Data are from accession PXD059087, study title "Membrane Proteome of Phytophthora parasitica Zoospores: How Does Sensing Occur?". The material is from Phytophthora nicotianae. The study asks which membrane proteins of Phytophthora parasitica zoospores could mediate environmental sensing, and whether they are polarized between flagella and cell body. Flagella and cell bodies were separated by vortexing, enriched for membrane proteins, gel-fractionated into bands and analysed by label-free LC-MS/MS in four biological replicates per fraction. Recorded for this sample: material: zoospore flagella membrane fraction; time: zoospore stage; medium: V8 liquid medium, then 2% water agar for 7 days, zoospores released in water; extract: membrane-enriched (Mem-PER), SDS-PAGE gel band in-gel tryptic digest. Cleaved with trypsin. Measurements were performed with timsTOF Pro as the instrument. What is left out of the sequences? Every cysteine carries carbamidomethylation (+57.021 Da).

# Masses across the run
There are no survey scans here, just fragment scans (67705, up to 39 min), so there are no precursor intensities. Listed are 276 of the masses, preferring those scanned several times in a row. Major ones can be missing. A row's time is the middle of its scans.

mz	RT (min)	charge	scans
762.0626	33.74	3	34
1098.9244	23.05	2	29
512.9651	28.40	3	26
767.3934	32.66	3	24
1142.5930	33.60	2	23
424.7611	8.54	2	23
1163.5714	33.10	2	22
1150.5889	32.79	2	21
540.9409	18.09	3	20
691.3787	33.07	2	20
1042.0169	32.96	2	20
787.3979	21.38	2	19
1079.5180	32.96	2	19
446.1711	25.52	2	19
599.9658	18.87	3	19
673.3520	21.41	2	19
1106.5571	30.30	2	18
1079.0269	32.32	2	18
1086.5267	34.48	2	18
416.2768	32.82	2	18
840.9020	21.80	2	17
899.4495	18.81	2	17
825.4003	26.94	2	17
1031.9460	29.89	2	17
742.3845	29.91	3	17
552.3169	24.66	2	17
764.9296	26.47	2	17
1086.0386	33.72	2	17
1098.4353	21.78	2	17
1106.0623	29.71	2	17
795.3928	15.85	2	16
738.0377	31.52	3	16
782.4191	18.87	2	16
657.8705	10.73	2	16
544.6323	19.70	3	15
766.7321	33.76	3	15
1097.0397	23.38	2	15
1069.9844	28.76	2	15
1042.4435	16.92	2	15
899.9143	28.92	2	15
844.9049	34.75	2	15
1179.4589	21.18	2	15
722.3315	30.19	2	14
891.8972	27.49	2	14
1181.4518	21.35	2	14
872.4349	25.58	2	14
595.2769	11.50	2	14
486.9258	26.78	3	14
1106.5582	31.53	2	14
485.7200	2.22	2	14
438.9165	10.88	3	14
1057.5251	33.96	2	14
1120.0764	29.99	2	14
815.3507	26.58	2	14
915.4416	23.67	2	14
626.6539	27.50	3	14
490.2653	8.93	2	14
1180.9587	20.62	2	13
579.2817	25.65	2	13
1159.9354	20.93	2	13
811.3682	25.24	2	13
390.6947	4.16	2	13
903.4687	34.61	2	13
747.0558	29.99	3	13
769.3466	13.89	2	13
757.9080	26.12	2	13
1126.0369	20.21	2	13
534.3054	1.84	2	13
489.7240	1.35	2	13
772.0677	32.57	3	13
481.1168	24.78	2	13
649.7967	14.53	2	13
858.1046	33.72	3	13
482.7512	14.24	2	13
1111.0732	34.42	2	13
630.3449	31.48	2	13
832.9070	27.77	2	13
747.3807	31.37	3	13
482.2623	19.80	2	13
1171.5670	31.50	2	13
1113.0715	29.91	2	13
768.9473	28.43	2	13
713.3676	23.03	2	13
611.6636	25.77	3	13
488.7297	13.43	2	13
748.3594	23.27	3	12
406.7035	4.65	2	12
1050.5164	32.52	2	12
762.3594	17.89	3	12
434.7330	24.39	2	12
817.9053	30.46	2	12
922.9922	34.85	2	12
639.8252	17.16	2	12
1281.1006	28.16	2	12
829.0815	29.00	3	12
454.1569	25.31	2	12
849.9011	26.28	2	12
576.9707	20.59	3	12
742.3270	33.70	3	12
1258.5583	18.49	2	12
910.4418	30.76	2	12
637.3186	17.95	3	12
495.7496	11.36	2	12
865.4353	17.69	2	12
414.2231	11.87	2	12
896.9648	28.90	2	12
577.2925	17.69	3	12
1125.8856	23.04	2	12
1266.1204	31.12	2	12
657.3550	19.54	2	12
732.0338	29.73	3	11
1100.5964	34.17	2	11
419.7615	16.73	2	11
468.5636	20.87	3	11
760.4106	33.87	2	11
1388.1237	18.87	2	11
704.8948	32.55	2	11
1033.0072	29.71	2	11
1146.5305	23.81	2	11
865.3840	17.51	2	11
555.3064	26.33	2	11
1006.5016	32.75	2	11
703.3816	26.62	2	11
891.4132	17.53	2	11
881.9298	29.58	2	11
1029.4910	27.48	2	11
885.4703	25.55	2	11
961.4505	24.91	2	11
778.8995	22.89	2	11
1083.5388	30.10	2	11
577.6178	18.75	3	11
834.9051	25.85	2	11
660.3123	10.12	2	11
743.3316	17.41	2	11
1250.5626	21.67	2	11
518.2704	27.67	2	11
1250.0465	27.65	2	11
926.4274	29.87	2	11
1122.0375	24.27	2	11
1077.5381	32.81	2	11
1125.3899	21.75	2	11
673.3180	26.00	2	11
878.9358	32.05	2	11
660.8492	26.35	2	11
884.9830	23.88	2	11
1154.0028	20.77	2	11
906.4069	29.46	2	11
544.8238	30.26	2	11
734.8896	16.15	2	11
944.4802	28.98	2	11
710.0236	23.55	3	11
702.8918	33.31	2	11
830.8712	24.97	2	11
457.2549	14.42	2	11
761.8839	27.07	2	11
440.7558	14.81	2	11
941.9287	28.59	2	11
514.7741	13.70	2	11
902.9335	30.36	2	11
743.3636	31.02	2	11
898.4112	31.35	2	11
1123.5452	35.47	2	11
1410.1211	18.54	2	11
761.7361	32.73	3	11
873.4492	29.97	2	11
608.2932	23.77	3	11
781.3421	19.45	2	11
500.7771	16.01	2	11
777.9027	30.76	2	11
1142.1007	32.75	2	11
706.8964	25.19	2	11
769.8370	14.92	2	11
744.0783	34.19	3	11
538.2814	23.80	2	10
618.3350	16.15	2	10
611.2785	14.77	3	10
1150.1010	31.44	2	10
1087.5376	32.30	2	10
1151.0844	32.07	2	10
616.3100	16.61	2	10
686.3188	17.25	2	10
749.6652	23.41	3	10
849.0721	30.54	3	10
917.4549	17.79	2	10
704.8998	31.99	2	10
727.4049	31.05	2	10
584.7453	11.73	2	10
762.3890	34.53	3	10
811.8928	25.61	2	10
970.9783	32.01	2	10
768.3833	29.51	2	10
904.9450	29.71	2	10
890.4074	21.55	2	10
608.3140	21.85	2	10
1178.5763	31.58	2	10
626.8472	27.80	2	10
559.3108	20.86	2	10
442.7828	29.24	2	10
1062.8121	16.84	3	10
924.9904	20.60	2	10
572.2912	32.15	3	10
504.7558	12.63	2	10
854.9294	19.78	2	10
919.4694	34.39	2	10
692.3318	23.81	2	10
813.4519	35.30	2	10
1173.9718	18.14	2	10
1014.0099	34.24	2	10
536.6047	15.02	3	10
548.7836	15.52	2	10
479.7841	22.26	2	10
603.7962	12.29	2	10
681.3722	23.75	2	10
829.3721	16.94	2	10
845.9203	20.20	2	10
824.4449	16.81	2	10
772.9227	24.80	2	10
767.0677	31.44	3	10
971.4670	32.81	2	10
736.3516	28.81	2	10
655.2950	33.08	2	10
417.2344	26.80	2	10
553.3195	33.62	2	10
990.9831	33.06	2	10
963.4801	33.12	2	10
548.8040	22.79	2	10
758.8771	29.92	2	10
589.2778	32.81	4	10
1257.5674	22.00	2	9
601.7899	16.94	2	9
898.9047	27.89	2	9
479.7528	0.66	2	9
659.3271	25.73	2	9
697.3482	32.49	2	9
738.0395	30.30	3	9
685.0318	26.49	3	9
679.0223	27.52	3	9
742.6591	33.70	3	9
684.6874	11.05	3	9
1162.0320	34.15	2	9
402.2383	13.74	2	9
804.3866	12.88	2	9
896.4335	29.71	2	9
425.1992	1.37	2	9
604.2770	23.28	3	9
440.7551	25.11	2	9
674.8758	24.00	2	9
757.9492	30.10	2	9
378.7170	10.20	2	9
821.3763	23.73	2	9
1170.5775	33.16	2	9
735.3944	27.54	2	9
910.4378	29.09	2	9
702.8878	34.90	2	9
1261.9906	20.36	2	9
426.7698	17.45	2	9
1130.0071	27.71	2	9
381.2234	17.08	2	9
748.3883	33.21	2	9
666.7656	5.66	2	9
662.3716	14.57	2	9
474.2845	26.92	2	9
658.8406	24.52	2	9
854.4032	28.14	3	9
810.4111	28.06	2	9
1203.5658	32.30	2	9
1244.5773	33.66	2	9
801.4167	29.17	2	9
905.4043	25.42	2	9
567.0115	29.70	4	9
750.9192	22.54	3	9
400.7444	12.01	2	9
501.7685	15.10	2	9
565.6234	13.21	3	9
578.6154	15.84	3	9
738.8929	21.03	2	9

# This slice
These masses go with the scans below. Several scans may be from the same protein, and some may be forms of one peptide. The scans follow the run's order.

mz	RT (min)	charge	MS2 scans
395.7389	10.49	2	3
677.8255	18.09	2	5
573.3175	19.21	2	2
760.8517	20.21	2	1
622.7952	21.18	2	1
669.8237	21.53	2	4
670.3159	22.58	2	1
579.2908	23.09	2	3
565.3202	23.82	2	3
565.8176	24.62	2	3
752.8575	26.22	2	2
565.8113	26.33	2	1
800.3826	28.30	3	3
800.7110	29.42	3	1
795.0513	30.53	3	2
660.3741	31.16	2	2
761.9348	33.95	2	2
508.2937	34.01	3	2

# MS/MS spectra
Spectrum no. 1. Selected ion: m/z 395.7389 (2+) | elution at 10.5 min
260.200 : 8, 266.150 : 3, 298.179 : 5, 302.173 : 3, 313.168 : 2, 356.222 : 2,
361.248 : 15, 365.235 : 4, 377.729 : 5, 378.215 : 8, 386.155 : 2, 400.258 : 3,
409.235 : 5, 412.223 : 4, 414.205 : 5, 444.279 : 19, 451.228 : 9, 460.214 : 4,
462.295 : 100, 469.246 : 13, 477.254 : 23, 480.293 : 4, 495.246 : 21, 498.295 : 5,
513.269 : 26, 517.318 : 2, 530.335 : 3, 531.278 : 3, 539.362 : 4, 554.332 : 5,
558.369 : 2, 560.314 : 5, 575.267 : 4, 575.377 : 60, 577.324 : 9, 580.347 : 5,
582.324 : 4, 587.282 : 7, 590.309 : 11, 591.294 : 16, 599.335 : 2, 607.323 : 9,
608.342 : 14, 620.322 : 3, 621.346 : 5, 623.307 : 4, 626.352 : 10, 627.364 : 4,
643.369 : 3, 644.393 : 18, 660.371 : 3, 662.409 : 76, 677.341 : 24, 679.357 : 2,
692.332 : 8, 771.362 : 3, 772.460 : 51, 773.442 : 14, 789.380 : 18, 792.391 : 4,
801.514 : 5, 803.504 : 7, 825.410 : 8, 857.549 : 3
Peak labels:
y4: 462.295
y6: 662.409
y5: 575.377
b5-H2O: 513.269
y4-H2O: 444.279
y6-H2O: 644.393
y3: 361.248
b6-H2O: 626.352
y2: 260.200
b4-H2O: 412.223
internal SLT: 302.173
b5: 531.278
Call: QSLTTLK
Confidence in the match: secure
Protein: Uncharacterized protein (L915_04619, W2JG02)

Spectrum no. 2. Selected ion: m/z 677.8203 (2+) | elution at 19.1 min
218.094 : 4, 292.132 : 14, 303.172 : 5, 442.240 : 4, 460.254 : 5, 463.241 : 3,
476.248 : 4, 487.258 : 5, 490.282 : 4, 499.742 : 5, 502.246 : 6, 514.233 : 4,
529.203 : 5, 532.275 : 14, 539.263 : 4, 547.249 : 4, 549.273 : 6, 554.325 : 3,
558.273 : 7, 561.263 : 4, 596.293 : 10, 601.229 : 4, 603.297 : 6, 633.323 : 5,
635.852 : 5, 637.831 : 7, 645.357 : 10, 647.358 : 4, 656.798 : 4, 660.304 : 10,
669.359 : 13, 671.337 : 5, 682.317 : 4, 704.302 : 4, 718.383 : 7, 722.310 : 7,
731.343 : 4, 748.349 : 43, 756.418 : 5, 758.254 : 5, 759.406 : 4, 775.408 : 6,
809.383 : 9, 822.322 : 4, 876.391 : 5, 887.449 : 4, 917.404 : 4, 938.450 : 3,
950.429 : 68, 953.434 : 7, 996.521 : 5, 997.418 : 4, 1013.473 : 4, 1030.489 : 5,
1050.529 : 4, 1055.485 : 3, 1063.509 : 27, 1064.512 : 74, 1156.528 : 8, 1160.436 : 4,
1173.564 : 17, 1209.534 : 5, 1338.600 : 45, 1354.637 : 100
Peak labels:
parent: 1354.637
y8: 950.429
y7: 748.349
y9: 1063.509
y10-H2O: 1173.564
y5: 532.275
b2: 292.132
y10++: 596.293
b5: 722.310
b7-H2O: 876.391
y6: 633.323
b5-H2O: 704.302
Call: YQIW[+15.9949]DTAGQEK
Confidence in the match: probable
Protein: Uncharacterized protein (L915_04619, W2JG02)

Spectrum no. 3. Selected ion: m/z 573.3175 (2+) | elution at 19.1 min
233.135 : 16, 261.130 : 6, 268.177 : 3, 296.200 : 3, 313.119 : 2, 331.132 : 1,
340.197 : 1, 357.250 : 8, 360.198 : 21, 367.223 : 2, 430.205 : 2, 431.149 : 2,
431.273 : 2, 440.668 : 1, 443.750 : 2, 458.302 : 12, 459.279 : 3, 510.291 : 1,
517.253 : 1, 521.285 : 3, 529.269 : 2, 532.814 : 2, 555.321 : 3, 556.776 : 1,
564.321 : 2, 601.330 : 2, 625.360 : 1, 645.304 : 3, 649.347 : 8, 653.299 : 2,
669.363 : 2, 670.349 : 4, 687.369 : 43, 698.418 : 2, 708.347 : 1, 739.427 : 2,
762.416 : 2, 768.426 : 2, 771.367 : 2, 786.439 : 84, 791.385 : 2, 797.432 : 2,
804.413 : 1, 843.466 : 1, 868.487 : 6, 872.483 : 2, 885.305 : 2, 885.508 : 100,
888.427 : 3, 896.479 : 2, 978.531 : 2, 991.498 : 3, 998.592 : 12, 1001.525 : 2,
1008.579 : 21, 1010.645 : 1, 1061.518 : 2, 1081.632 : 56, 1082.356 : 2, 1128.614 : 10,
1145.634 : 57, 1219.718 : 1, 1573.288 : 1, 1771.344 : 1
Peak labels:
y8: 885.508
y7: 786.439
parent: 1145.634
y6: 687.369
b3: 360.198
a2: 233.135
y9: 998.592
y4: 458.302
y3: 357.250
b2: 261.130
y8-NH3: 868.487
y6-NH3: 670.349
b3-CH4SO: 296.200
y5-H2O: 555.321
y7-H2O: 768.426
y6-H2O: 669.363
b7-H2O: 771.367
parent-H2O++: 564.321
Call: M[+15.9949]IVVNDTPIK
Confidence in the match: secure
Protein: Uncharacterized protein (L915_04619, W2JG02)

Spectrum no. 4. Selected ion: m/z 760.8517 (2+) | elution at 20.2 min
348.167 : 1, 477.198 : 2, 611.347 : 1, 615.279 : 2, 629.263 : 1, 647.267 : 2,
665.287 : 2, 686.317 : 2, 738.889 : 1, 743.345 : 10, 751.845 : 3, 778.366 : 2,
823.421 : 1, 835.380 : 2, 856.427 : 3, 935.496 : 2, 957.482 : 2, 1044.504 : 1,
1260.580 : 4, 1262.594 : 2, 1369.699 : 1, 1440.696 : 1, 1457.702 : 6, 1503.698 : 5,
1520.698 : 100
Peak labels:
parent: 1520.698
y7: 743.345
y12: 1260.580
parent-H2O++: 751.845
y8: 856.427
y9: 957.482
y6: 686.317
b8: 835.380
y5: 615.279
b4: 477.198
b7: 778.366
b6-H2O: 647.267
b6: 665.287
y10: 1044.504
Call: PYSESTIGASFM[+15.9949]SK
Confidence in the match: secure
Protein: Uncharacterized protein (L915_04619, W2JG02)

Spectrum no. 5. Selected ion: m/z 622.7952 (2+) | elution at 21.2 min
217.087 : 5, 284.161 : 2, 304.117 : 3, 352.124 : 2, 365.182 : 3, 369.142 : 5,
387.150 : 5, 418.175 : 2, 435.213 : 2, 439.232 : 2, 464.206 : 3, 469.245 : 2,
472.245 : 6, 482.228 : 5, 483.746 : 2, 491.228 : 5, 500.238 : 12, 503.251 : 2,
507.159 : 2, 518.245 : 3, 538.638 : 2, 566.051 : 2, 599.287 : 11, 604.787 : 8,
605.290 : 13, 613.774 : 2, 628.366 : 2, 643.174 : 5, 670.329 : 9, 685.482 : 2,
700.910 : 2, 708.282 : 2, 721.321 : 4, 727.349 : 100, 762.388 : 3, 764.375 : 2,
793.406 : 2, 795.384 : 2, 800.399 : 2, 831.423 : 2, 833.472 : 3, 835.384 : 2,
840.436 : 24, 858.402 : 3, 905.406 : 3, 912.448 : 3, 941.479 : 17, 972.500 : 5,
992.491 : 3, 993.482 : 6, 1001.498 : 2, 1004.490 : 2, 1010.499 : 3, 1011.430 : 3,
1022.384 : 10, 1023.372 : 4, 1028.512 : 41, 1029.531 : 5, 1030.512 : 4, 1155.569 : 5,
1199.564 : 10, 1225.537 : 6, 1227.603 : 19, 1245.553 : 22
Peak labels:
y7: 727.349
y10: 1028.512
y8: 840.436
y9: 941.479
b5-H2O: 500.238
y5: 599.287
y6: 670.329
b4-H2O: 387.150
y3: 365.182
b10: 1011.430
y10-H2O: 1010.499
b3: 304.117
b5: 518.245
Call: SESTIGASFMSK
Confidence in the match: secure
Protein: Uncharacterized protein (L915_04619, W2JG02)

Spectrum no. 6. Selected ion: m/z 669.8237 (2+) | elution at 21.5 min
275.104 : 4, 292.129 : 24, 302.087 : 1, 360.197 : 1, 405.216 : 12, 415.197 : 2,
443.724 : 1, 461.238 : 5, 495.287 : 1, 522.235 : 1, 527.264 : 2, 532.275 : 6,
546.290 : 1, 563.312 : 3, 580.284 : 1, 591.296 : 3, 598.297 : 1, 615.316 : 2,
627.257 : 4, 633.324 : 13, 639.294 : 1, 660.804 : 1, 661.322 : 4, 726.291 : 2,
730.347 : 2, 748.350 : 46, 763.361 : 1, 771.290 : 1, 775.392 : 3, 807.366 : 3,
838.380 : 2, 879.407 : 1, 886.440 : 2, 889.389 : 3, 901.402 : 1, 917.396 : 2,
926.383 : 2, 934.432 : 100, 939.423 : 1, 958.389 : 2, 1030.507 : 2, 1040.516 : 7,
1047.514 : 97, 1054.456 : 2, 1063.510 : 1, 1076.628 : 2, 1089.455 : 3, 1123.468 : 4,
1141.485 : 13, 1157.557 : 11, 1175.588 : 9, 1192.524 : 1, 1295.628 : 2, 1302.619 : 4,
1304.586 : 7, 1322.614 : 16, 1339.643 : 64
Relative to scan 2, the neutral mass is about 15.99 Da lighter. The peaks in common include scan 2's b2, y5, y6 and y7. Shifted by that mass: scan 2's y8 to 934.432, y9 to 1047.514.
Peak labels:
y8: 934.432
y9: 1047.514
y7: 748.350
b2: 292.129
y6: 633.324
b3: 405.216
y10-H2O: 1157.557
y5: 532.275
y4: 461.238
b2-NH3: 275.104
b4: 591.296
b6: 807.366
internal IWD: 415.197
y8-NH3: 917.396
y7-H2O: 730.347
y6-H2O: 615.316
b10: 1192.524
Call: YQIWDTAGQEK
Confidence in the match: secure
Protein: Uncharacterized protein (L915_04619, W2JG02)

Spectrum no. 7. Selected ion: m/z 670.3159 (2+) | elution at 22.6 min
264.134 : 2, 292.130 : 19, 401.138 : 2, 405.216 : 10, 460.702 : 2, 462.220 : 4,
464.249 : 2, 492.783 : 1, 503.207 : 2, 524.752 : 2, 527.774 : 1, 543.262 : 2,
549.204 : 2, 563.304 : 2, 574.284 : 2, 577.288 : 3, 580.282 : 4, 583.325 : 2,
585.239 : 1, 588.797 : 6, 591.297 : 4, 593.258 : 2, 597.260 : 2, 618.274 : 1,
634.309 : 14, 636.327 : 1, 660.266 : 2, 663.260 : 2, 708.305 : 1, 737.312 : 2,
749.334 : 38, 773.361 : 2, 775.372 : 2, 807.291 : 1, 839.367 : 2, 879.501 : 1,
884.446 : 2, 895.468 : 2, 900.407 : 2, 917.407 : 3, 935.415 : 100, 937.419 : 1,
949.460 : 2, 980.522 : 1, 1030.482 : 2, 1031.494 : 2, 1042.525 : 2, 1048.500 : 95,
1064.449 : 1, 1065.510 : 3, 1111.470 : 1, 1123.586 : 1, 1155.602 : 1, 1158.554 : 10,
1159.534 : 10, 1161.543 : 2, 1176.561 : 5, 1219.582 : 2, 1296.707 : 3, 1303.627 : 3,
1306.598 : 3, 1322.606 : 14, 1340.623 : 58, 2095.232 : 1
Relative to scan 6, the neutral mass is about 0.98 Da heavier. Shared peaks include scan 6's b2, b3 and b4. Moved by the same mass: that scan's y4 to 462.220, y6 to 634.309, y7 to 749.334, y9 to 1048.500.
Peak labels:
b8: 935.415
y9: 1048.500
y7: 749.334
b2: 292.130
y6: 634.309
y10-NH3: 1159.534
b3: 405.216
y10-H2O: 1158.554
y10: 1176.561
y4: 462.220
b4: 591.297
b8-H2O: 917.407
y9-H2O isotope: 1031.494
y9-H2O: 1030.482
a4: 563.304
y9++: 524.752
a2: 264.134
internal QIWD: 543.262
Call: YQIWDTAGQ[+0.9840]EK
Confidence in the match: probable
Protein: Uncharacterized protein (L915_04619, W2JG02)

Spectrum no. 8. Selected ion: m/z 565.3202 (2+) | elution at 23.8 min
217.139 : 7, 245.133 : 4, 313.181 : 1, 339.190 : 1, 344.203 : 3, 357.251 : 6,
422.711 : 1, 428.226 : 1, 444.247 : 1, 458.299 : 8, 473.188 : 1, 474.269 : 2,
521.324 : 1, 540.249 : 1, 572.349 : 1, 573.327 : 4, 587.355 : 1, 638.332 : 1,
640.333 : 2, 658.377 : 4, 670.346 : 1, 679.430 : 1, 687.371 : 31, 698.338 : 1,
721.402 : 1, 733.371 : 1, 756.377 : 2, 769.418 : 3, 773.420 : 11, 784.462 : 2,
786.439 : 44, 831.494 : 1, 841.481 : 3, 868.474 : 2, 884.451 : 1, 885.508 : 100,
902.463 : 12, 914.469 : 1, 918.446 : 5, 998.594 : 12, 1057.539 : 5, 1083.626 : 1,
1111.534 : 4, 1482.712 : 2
Against scan 3, this peptide measures about 15.99 Da lighter. The peaks in common include that scan's y3, y4, y6, y7, y8 and y9. Shifted by that mass: that scan's b2 to 245.133, b3 to 344.203.
Peak labels:
y8: 885.508
y7: 786.439
y6: 687.371
y9: 998.594
y4: 458.299
a2: 217.139
y3: 357.251
b2: 245.133
y5: 573.327
b3: 344.203
y7-NH3: 769.418
y8-NH3: 868.474
y6-NH3: 670.346
Call: MIVVNDTPIK
Confidence in the match: secure
Protein: Uncharacterized protein (L915_04619, W2JG02)

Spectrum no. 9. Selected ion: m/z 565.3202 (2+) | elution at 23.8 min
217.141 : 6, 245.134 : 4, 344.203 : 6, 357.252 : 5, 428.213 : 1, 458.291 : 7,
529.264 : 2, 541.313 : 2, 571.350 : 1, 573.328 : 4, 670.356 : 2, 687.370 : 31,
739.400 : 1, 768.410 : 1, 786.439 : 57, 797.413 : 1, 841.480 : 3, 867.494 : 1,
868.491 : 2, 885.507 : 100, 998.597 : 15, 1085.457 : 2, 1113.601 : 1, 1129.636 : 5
The same precursor as scan 8 and at about the same time. Recurring here: scan 8's b2, b3, y3, y5, y6, y7, y8 and y9.
Peak labels:
y8: 885.507
y7: 786.439
y6: 687.370
y9: 998.597
a2: 217.141
b3: 344.203
y3: 357.252
parent: 1129.636
y5: 573.328
b2: 245.134
y8-NH3: 868.491
y8-H2O: 867.494
Call: MIVVNDTPIK
Confidence in the match: secure
Protein: Uncharacterized protein (L915_04619, W2JG02)

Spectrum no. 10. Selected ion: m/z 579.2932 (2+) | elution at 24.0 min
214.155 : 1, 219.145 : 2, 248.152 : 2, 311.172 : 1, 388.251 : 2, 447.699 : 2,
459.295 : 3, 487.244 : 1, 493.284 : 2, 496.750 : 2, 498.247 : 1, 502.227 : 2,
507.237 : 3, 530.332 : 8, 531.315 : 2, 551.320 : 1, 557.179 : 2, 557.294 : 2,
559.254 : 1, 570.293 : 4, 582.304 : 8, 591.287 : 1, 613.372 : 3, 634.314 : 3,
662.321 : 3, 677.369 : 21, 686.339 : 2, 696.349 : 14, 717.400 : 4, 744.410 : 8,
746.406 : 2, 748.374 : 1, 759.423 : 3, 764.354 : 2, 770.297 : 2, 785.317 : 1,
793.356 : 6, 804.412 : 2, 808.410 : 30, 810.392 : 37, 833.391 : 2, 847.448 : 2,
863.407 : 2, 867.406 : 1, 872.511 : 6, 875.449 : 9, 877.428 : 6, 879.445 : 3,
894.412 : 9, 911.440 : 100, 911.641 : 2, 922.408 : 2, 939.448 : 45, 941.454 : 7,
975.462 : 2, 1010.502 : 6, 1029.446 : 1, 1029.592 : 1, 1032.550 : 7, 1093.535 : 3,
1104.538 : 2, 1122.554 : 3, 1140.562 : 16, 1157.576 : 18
Peak labels:
y7: 911.440
y6: 810.392
parent: 1157.576
y5: 696.349
y7-NH3: 894.412
y4: 582.304
y8: 1010.502
b7: 879.445
y8-H2O++: 496.750
b5-NH3: 559.254
Call: FVTNNFRPY
Confidence in the match: secure
Protein: Uncharacterized protein (L915_04619, W2JG02)

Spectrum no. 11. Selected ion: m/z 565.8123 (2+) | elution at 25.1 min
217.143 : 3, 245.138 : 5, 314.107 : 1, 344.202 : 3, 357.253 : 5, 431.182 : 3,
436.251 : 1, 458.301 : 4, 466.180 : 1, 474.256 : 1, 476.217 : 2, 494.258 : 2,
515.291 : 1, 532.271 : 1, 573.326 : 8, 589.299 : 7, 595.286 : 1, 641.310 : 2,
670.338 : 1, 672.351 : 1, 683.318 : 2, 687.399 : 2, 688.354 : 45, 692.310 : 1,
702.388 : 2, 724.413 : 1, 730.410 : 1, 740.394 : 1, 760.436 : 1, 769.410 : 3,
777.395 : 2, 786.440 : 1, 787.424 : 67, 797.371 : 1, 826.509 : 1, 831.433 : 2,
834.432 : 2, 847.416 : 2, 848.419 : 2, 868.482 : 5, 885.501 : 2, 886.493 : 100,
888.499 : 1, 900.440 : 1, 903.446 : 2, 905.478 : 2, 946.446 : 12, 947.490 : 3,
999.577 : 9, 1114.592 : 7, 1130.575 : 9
Relative to scan 8, the neutral mass is about 0.98 Da heavier. Recurring here: that scan's b3, y3, y4 and y5. Shifted by that mass: scan 8's y6 to 688.354, y7 to 787.424, y8 to 886.493, y9 to 999.577.
Peak labels:
y8: 886.493
y7: 787.424
y6: 688.354
y9: 999.577
y5: 573.326
y3: 357.253
y8-H2O: 868.482
y4: 458.301
b3: 344.202
y7-H2O: 769.410
internal VN[+0.9840]DT: 431.182
y6-H2O: 670.338
Call: MIVVN[+0.9840]DTPIK
Confidence in the match: secure
Protein: Uncharacterized protein (L915_04619, W2JG02)

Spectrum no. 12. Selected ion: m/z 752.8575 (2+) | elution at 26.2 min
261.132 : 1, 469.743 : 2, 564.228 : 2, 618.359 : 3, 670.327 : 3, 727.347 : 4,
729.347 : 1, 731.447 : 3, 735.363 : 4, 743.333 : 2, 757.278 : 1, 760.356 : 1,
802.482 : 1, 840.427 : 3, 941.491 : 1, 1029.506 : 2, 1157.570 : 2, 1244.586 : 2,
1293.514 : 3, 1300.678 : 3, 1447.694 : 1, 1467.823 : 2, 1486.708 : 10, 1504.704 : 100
Against scan 4, the neutral mass is about 15.99 Da lighter. Shifted by that mass: scan 4's y6 to 670.327, y7 to 727.347, y8 to 840.427, y9 to 941.491, y12 to 1244.586.
Peak labels:
parent: 1504.704
y7: 727.347
y8: 840.427
y6: 670.327
b5: 564.228
y11: 1157.570
y12: 1244.586
b7-H2O: 760.356
y9: 941.491
Call: PYSESTIGASFMSK
Confidence in the match: probable
Protein: Uncharacterized protein (L915_04619, W2JG02)

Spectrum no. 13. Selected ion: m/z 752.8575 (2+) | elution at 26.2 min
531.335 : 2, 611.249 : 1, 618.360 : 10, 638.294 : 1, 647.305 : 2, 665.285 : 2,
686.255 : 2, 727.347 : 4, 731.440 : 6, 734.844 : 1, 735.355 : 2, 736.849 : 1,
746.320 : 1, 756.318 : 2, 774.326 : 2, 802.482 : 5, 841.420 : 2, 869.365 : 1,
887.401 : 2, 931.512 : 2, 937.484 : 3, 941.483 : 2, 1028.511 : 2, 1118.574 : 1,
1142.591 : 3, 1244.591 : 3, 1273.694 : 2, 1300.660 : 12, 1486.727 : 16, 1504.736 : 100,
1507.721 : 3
Same precursor as scan 12 and at about the same time. The peaks in common include that scan's y7, y9 and y12.
Peak labels:
y7: 727.347
y12: 1244.591
y10: 1028.511
y9: 941.483
b6: 665.285
Call: PYSESTIGASFMSK
Confidence in the match: probable
Protein: Uncharacterized protein (L915_04619, W2JG02)

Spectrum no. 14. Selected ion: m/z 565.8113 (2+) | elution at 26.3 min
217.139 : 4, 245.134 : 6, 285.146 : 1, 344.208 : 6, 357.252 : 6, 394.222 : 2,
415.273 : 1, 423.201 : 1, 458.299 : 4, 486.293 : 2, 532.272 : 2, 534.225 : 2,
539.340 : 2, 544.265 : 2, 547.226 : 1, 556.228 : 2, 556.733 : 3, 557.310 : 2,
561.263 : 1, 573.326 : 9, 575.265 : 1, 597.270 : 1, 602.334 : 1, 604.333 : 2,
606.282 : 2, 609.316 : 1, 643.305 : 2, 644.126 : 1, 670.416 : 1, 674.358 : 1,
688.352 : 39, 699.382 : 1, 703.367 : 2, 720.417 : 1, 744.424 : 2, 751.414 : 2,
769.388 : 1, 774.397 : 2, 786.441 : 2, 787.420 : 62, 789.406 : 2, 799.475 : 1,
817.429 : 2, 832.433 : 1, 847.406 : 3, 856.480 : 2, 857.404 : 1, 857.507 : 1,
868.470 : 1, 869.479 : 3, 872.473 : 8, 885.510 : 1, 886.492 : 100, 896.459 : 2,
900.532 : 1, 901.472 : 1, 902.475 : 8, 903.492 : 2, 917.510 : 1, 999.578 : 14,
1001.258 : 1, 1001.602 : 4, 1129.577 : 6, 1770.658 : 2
The same precursor as scan 11. Recurring here: scan 11's y3, y4, y5, y6, y7, y8 and y9.
Peak labels:
y8: 886.492
y7: 787.420
y6: 688.352
y9: 999.578
y5: 573.326
b2: 245.134
y3: 357.252
a2: 217.139
y4: 458.299
y8-H2O: 868.470
Call: MIVVN[+0.9840]DTPIK
Confidence in the match: secure
Protein: Uncharacterized protein (L915_04619, W2JG02)

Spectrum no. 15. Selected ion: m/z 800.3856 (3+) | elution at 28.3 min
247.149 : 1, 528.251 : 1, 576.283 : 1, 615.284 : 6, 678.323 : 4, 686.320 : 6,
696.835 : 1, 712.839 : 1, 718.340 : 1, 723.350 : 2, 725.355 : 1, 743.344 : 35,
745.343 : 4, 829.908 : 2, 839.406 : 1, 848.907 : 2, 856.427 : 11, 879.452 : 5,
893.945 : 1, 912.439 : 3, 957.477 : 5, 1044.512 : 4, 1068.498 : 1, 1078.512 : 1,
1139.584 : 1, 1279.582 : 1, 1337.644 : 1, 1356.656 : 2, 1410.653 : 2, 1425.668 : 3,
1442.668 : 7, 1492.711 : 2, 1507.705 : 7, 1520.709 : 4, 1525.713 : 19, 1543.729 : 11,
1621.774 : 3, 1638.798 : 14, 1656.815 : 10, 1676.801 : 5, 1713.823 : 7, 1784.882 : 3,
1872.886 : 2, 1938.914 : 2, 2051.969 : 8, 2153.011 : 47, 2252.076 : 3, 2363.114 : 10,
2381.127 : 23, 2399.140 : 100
Relative to scan 4, this peptide measures about 878.45 Da heavier. The peaks in common include that scan's y5, y6, y7, y8, y9 and y10. Shifted by that mass: that scan's b6 to 1543.729 (b13 here), b7 to 1656.815 (b14 here), b8 to 1713.823 (b15 here).
Peak labels:
parent: 2399.140
y19: 2153.011
y7: 743.344
b13-H2O: 1525.713
b14-H2O: 1638.798
y8: 856.427
b13: 1543.729
b14: 1656.815
y18: 2051.969
b15: 1713.823
b12: 1442.668
y6: 686.320
y5: 615.284
y9: 957.477
b7: 879.452
y15: 1676.801
y14: 1520.709
y10: 1044.512
b11++: 678.323
b12-NH3: 1425.668
b16: 1784.882
y20: 2252.076
y16++: 912.439
b6: 723.350
y15-H2O++: 829.908
b15-NH3++: 848.907
y4: 528.251
y19-NH3++: 1068.498
b9: 1139.584
b5: 576.283
b2: 247.149
b12-H2O++: 712.839
y19+++: 718.340
b11-H2O: 1337.644
y8-NH3: 839.406
Call: FVTNNFRPYSESTIGASFM[+15.9949]SK
Confidence in the match: secure
Protein: Uncharacterized protein (L915_04619, W2JG02)

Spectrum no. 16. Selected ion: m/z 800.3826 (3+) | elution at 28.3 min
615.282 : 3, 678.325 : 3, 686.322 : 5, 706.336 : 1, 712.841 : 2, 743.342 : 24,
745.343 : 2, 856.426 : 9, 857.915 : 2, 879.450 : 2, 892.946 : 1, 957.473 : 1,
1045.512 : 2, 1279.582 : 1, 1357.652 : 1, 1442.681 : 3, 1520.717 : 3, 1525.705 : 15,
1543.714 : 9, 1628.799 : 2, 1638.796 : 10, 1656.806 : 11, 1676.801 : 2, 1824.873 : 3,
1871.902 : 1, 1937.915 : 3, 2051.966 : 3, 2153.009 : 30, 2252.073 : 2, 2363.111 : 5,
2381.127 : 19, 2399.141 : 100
The same precursor as scan 15 and at about the same time. Recurring here: scan 15's y6, y7, y8, y9, y15, y18, y19 and y20.
Peak labels:
parent: 2399.141
y19: 2153.009
y7: 743.342
b13-H2O: 1525.705
b14: 1656.806
b14-H2O: 1638.796
y8: 856.426
b13: 1543.714
y6: 686.322
y5: 615.282
y18: 2051.966
b12: 1442.681
b11++: 678.325
y17: 1937.915
y20: 2252.073
b12-H2O++: 712.841
y15: 1676.801
b7: 879.450
b17: 1871.902
y9: 957.473
b16++: 892.946
Call: FVTNNFRPYSESTIGASFM[+15.9949]SK
Confidence in the match: secure
Protein: Uncharacterized protein (L915_04619, W2JG02)

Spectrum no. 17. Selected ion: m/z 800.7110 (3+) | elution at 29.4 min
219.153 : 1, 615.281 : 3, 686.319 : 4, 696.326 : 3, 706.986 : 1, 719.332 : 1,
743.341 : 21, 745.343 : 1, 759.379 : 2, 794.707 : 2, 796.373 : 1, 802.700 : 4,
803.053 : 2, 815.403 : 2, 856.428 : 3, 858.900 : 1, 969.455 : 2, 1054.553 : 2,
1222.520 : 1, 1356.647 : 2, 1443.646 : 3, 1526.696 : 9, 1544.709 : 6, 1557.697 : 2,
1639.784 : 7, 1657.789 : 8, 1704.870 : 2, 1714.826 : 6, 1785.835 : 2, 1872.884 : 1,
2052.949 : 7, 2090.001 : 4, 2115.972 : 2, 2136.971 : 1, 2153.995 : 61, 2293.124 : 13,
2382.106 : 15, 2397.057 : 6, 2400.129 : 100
Relative to scan 15, this peptide measures about 0.98 Da heavier. Shared peaks include that scan's y5, y6, y7 and y8. Moved by the same mass: that scan's b12 to 1443.646, b13 to 1544.709, b14 to 1657.789, b15 to 1714.826, b16 to 1785.835.
Peak labels:
parent: 2400.129
y19: 2153.995
y7: 743.341
b13-H2O: 1526.696
b14: 1657.789
y18: 2052.949
b14-H2O: 1639.784
b15: 1714.826
b13: 1544.709
y19-CH4SO: 2090.001
y6: 686.319
y8: 856.428
y5: 615.281
b12: 1443.646
parent-H2O+++: 794.707
b11: 1356.647
b16: 1785.835
y17++: 969.455
y19-NH3: 2136.971
b17: 1872.884
a2: 219.153
Call: FVTN[+0.9840]NFRPYSESTIGASFM[+15.9949]SK
Confidence in the match: probable
Alternatives: FVTNN[+0.9840]FRPYSESTIGASFM[+15.9949]SK [outside chance]
Protein: Uncharacterized protein (L915_04619, W2JG02)

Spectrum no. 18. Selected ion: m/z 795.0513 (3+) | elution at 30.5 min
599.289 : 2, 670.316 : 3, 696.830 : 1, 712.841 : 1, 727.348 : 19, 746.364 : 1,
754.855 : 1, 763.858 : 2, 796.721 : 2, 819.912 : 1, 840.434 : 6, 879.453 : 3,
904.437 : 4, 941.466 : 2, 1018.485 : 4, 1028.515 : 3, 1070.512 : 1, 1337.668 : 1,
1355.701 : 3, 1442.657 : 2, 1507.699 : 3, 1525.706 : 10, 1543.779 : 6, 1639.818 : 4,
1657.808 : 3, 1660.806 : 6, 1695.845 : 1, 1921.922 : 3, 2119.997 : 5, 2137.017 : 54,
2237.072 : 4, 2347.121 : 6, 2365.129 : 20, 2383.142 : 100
Compared with scan 16, the neutral mass is about 15.99 Da lighter. The peaks in common include scan 16's b7. Shifted by that mass: that scan's y5 to 599.289, y7 to 727.348, y8 to 840.434, y15 to 1660.806, y17 to 1921.922.
Peak labels:
parent: 2383.142
y19: 2137.017
y7: 727.348
b13-H2O: 1525.706
y8: 840.434
y15: 1660.806
y19-NH3: 2119.997
y16++: 904.437
y18++: 1018.485
y17: 1921.922
b7: 879.453
y10: 1028.515
b13-NH3++: 763.858
y5: 599.289
b12-H2O++: 712.841
b14-H2O++: 819.912
Call: FVTNNFRPYSESTIGASFMSK
Confidence in the match: secure
Protein: Uncharacterized protein (L915_04619, W2JG02)

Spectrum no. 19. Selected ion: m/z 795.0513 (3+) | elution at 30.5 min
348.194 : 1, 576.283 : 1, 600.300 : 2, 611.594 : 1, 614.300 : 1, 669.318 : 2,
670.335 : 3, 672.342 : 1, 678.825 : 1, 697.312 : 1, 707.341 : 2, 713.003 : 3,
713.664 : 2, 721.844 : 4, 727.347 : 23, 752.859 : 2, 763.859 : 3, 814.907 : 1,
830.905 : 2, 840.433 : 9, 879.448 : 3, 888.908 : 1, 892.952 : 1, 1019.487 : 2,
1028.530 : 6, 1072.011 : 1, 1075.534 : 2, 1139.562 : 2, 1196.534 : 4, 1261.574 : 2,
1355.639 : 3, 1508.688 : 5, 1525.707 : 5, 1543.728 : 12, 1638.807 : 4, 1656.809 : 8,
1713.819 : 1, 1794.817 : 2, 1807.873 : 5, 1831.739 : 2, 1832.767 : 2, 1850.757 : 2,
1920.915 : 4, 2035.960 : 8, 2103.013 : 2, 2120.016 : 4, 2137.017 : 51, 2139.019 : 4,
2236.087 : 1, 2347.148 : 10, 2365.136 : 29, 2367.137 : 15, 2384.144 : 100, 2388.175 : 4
Same precursor as scan 18 and at about the same time. Recurring here: that scan's b7, y7, y8 and y19.
Peak labels:
y19: 2137.017
y7: 727.347
b13: 1543.728
y8: 840.433
y18: 2035.960
b14: 1656.809
b13-H2O: 1525.707
y16: 1807.873
b12++: 721.844
b14-H2O: 1638.807
y19-NH3: 2120.016
b11: 1355.639
b13-NH3++: 763.859
y6: 670.335
b7: 879.448
y15++: 830.905
y14++: 752.859
b9: 1139.562
b11-H2O++: 669.318
b5: 576.283
b3: 348.194
y20: 2236.087
b15: 1713.819
Call: FVTNNFRPYSESTIGASFMSK
Confidence in the match: secure
Protein: Uncharacterized protein (L915_04619, W2JG02)

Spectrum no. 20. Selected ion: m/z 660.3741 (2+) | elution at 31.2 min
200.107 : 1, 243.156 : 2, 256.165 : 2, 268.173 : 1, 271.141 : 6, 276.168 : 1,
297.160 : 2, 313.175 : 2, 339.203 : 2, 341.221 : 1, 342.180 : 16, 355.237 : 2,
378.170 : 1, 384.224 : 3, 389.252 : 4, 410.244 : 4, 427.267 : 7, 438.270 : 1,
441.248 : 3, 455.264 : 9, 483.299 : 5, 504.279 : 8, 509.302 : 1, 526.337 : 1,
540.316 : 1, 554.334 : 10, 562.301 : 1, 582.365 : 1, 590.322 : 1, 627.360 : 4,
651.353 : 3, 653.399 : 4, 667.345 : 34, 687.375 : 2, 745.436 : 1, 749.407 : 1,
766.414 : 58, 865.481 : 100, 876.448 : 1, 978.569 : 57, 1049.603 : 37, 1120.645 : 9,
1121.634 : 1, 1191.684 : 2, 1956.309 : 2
Peak labels:
y7: 865.481
y6: 766.414
y8: 978.569
y9: 1049.603
y5: 667.345
b5: 342.180
b7: 554.334
y10: 1120.645
b6: 455.264
y4: 504.279
a6: 427.267
b4: 271.141
y3: 389.252
b8: 653.399
internal AAI: 256.165
y11: 1191.684
internal AAIV: 355.237
a7: 526.337
b3: 200.107
internal VYD: 378.170
y2: 276.168
Call: GAAAAIVVYDITR
Confidence in the match: secure
Protein: Uncharacterized protein (L915_04619, W2JG02)

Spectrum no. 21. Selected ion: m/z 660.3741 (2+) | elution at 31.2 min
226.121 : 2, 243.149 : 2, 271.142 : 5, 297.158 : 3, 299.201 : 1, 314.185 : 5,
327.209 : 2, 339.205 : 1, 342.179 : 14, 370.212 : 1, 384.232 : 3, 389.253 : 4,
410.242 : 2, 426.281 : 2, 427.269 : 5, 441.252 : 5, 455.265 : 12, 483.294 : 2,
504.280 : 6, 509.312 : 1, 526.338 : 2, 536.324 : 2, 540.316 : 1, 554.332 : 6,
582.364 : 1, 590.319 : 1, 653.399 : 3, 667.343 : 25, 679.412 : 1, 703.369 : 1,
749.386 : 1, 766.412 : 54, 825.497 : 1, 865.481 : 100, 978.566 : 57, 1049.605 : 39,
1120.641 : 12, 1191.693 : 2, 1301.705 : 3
The same precursor as scan 20 and at about the same time. Recurring here: scan 20's y3, y4, y5, y6, y7, y8, y9 and y10.
Peak labels:
y7: 865.481
y8: 978.566
y6: 766.412
y9: 1049.605
y5: 667.343
b5: 342.179
b6: 455.265
y10: 1120.641
b7: 554.332
y4: 504.280
b4: 271.142
a6: 427.269
a5: 314.185
y3: 389.253
b8: 653.399
a7: 526.338
b7-H2O: 536.324
y6-NH3: 749.386
Call: GAAAAIVVYDITR
Confidence in the match: secure
Protein: Uncharacterized protein (L915_04619, W2JG02)

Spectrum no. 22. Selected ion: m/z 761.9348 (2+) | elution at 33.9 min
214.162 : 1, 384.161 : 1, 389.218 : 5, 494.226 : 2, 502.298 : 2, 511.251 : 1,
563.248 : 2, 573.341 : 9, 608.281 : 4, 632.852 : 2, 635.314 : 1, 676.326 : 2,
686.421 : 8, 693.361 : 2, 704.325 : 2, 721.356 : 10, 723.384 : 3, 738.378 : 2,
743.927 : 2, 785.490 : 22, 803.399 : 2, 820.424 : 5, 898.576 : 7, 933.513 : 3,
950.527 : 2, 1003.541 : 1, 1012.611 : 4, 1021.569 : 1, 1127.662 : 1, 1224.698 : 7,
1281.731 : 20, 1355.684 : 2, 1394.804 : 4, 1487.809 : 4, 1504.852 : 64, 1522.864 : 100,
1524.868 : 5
Peak labels:
parent: 1522.864
y8: 785.490
y13: 1281.731
b7-NH3: 721.356
y6: 573.341
y7: 686.421
y12: 1224.698
y9: 898.576
y4: 389.218
b8-NH3: 820.424
y14: 1394.804
y10: 1012.611
b9-NH3: 933.513
y13-NH3++: 632.852
y5: 502.298
b9: 950.527
b7: 738.378
b5-NH3: 494.226
b5: 511.251
y11: 1127.662
b10: 1021.569
Call: QLGPDNIVIAIAGNK
Confidence in the match: secure
Protein: Uncharacterized protein (L915_04619, W2JG02)

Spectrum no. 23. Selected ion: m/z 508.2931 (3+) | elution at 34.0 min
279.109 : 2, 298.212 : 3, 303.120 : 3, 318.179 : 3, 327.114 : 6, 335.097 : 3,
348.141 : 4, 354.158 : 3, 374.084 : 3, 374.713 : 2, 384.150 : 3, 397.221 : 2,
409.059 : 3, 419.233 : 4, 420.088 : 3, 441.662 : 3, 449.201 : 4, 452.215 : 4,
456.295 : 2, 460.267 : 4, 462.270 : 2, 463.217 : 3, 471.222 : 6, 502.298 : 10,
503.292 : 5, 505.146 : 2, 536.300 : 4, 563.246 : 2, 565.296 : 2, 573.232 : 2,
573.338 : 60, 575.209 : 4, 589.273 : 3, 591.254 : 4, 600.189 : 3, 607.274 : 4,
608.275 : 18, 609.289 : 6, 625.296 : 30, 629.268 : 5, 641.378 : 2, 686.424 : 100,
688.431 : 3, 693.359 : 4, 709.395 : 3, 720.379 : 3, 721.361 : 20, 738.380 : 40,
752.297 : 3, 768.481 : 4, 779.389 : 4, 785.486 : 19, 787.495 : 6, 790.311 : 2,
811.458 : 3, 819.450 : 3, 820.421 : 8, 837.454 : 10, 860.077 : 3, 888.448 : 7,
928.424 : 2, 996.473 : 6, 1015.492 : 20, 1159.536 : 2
The same neutral mass as scan 22, at another charge and at about the same time. Recurring here: scan 22's b7, y5, y6, y7 and y8.
Peak labels:
y7: 686.424
y6: 573.338
b7: 738.380
b6: 625.296
b7-NH3: 721.361
y8: 785.486
b6-NH3: 608.275
y5: 502.298
b8: 837.454
b8-NH3: 820.421
b8-H2O: 819.450
y3: 318.179
internal IAI: 298.212
internal GPDN: 384.150
b7-H2O: 720.379
Call: QLGPDNIVIAIAGNK
Confidence in the match: probable
Protein: Uncharacterized protein (L915_04619, W2JG02)

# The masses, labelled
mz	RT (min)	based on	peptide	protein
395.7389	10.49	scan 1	QSLTTLK	Uncharacterized protein (W2JG02)
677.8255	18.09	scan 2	YQIW[+15.9949]DTAGQEK	Uncharacterized protein (W2JG02)
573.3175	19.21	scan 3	M[+15.9949]IVVNDTPIK	Uncharacterized protein (W2JG02)
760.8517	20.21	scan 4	PYSESTIGASFM[+15.9949]SK	Uncharacterized protein (W2JG02)
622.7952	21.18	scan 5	SESTIGASFMSK	Uncharacterized protein (W2JG02)
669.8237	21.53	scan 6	YQIWDTAGQEK	Uncharacterized protein (W2JG02)
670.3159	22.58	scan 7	YQIWDTAGQ[+0.9840]EK	Uncharacterized protein (W2JG02)
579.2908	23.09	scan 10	FVTNNFRPY	Uncharacterized protein (W2JG02)
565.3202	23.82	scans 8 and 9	MIVVNDTPIK	Uncharacterized protein (W2JG02)
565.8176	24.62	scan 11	MIVVN[+0.9840]DTPIK	Uncharacterized protein (W2JG02)
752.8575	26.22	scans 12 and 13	PYSESTIGASFMSK	Uncharacterized protein (W2JG02)
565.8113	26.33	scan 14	MIVVN[+0.9840]DTPIK	Uncharacterized protein (W2JG02)
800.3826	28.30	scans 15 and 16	FVTNNFRPYSESTIGASFM[+15.9949]SK	Uncharacterized protein (W2JG02)
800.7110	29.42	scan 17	FVTN[+0.9840]NFRPYSESTIGASFM[+15.9949]SK (site uncertain)	Uncharacterized protein (W2JG02)
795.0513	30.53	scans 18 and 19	FVTNNFRPYSESTIGASFMSK	Uncharacterized protein (W2JG02)
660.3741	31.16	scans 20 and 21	GAAAAIVVYDITR	Uncharacterized protein (W2JG02)
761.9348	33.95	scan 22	QLGPDNIVIAIAGNK	Uncharacterized protein (W2JG02)
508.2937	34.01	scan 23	QLGPDNIVIAIAGNK	Uncharacterized protein (W2JG02)

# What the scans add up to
- Scans 1, 2, 3, 4, 5, 6, 7, 8, 9, 10, 11, 12, 13, 14, 15, 16, 17, 18, 19, 20, 21, 22 and 23: 9 peptides of Uncharacterized protein (L915_04619, W2JG02). These scans cover residues 76-117, 128-140, 142-148 and 156-170 of its 245 residues.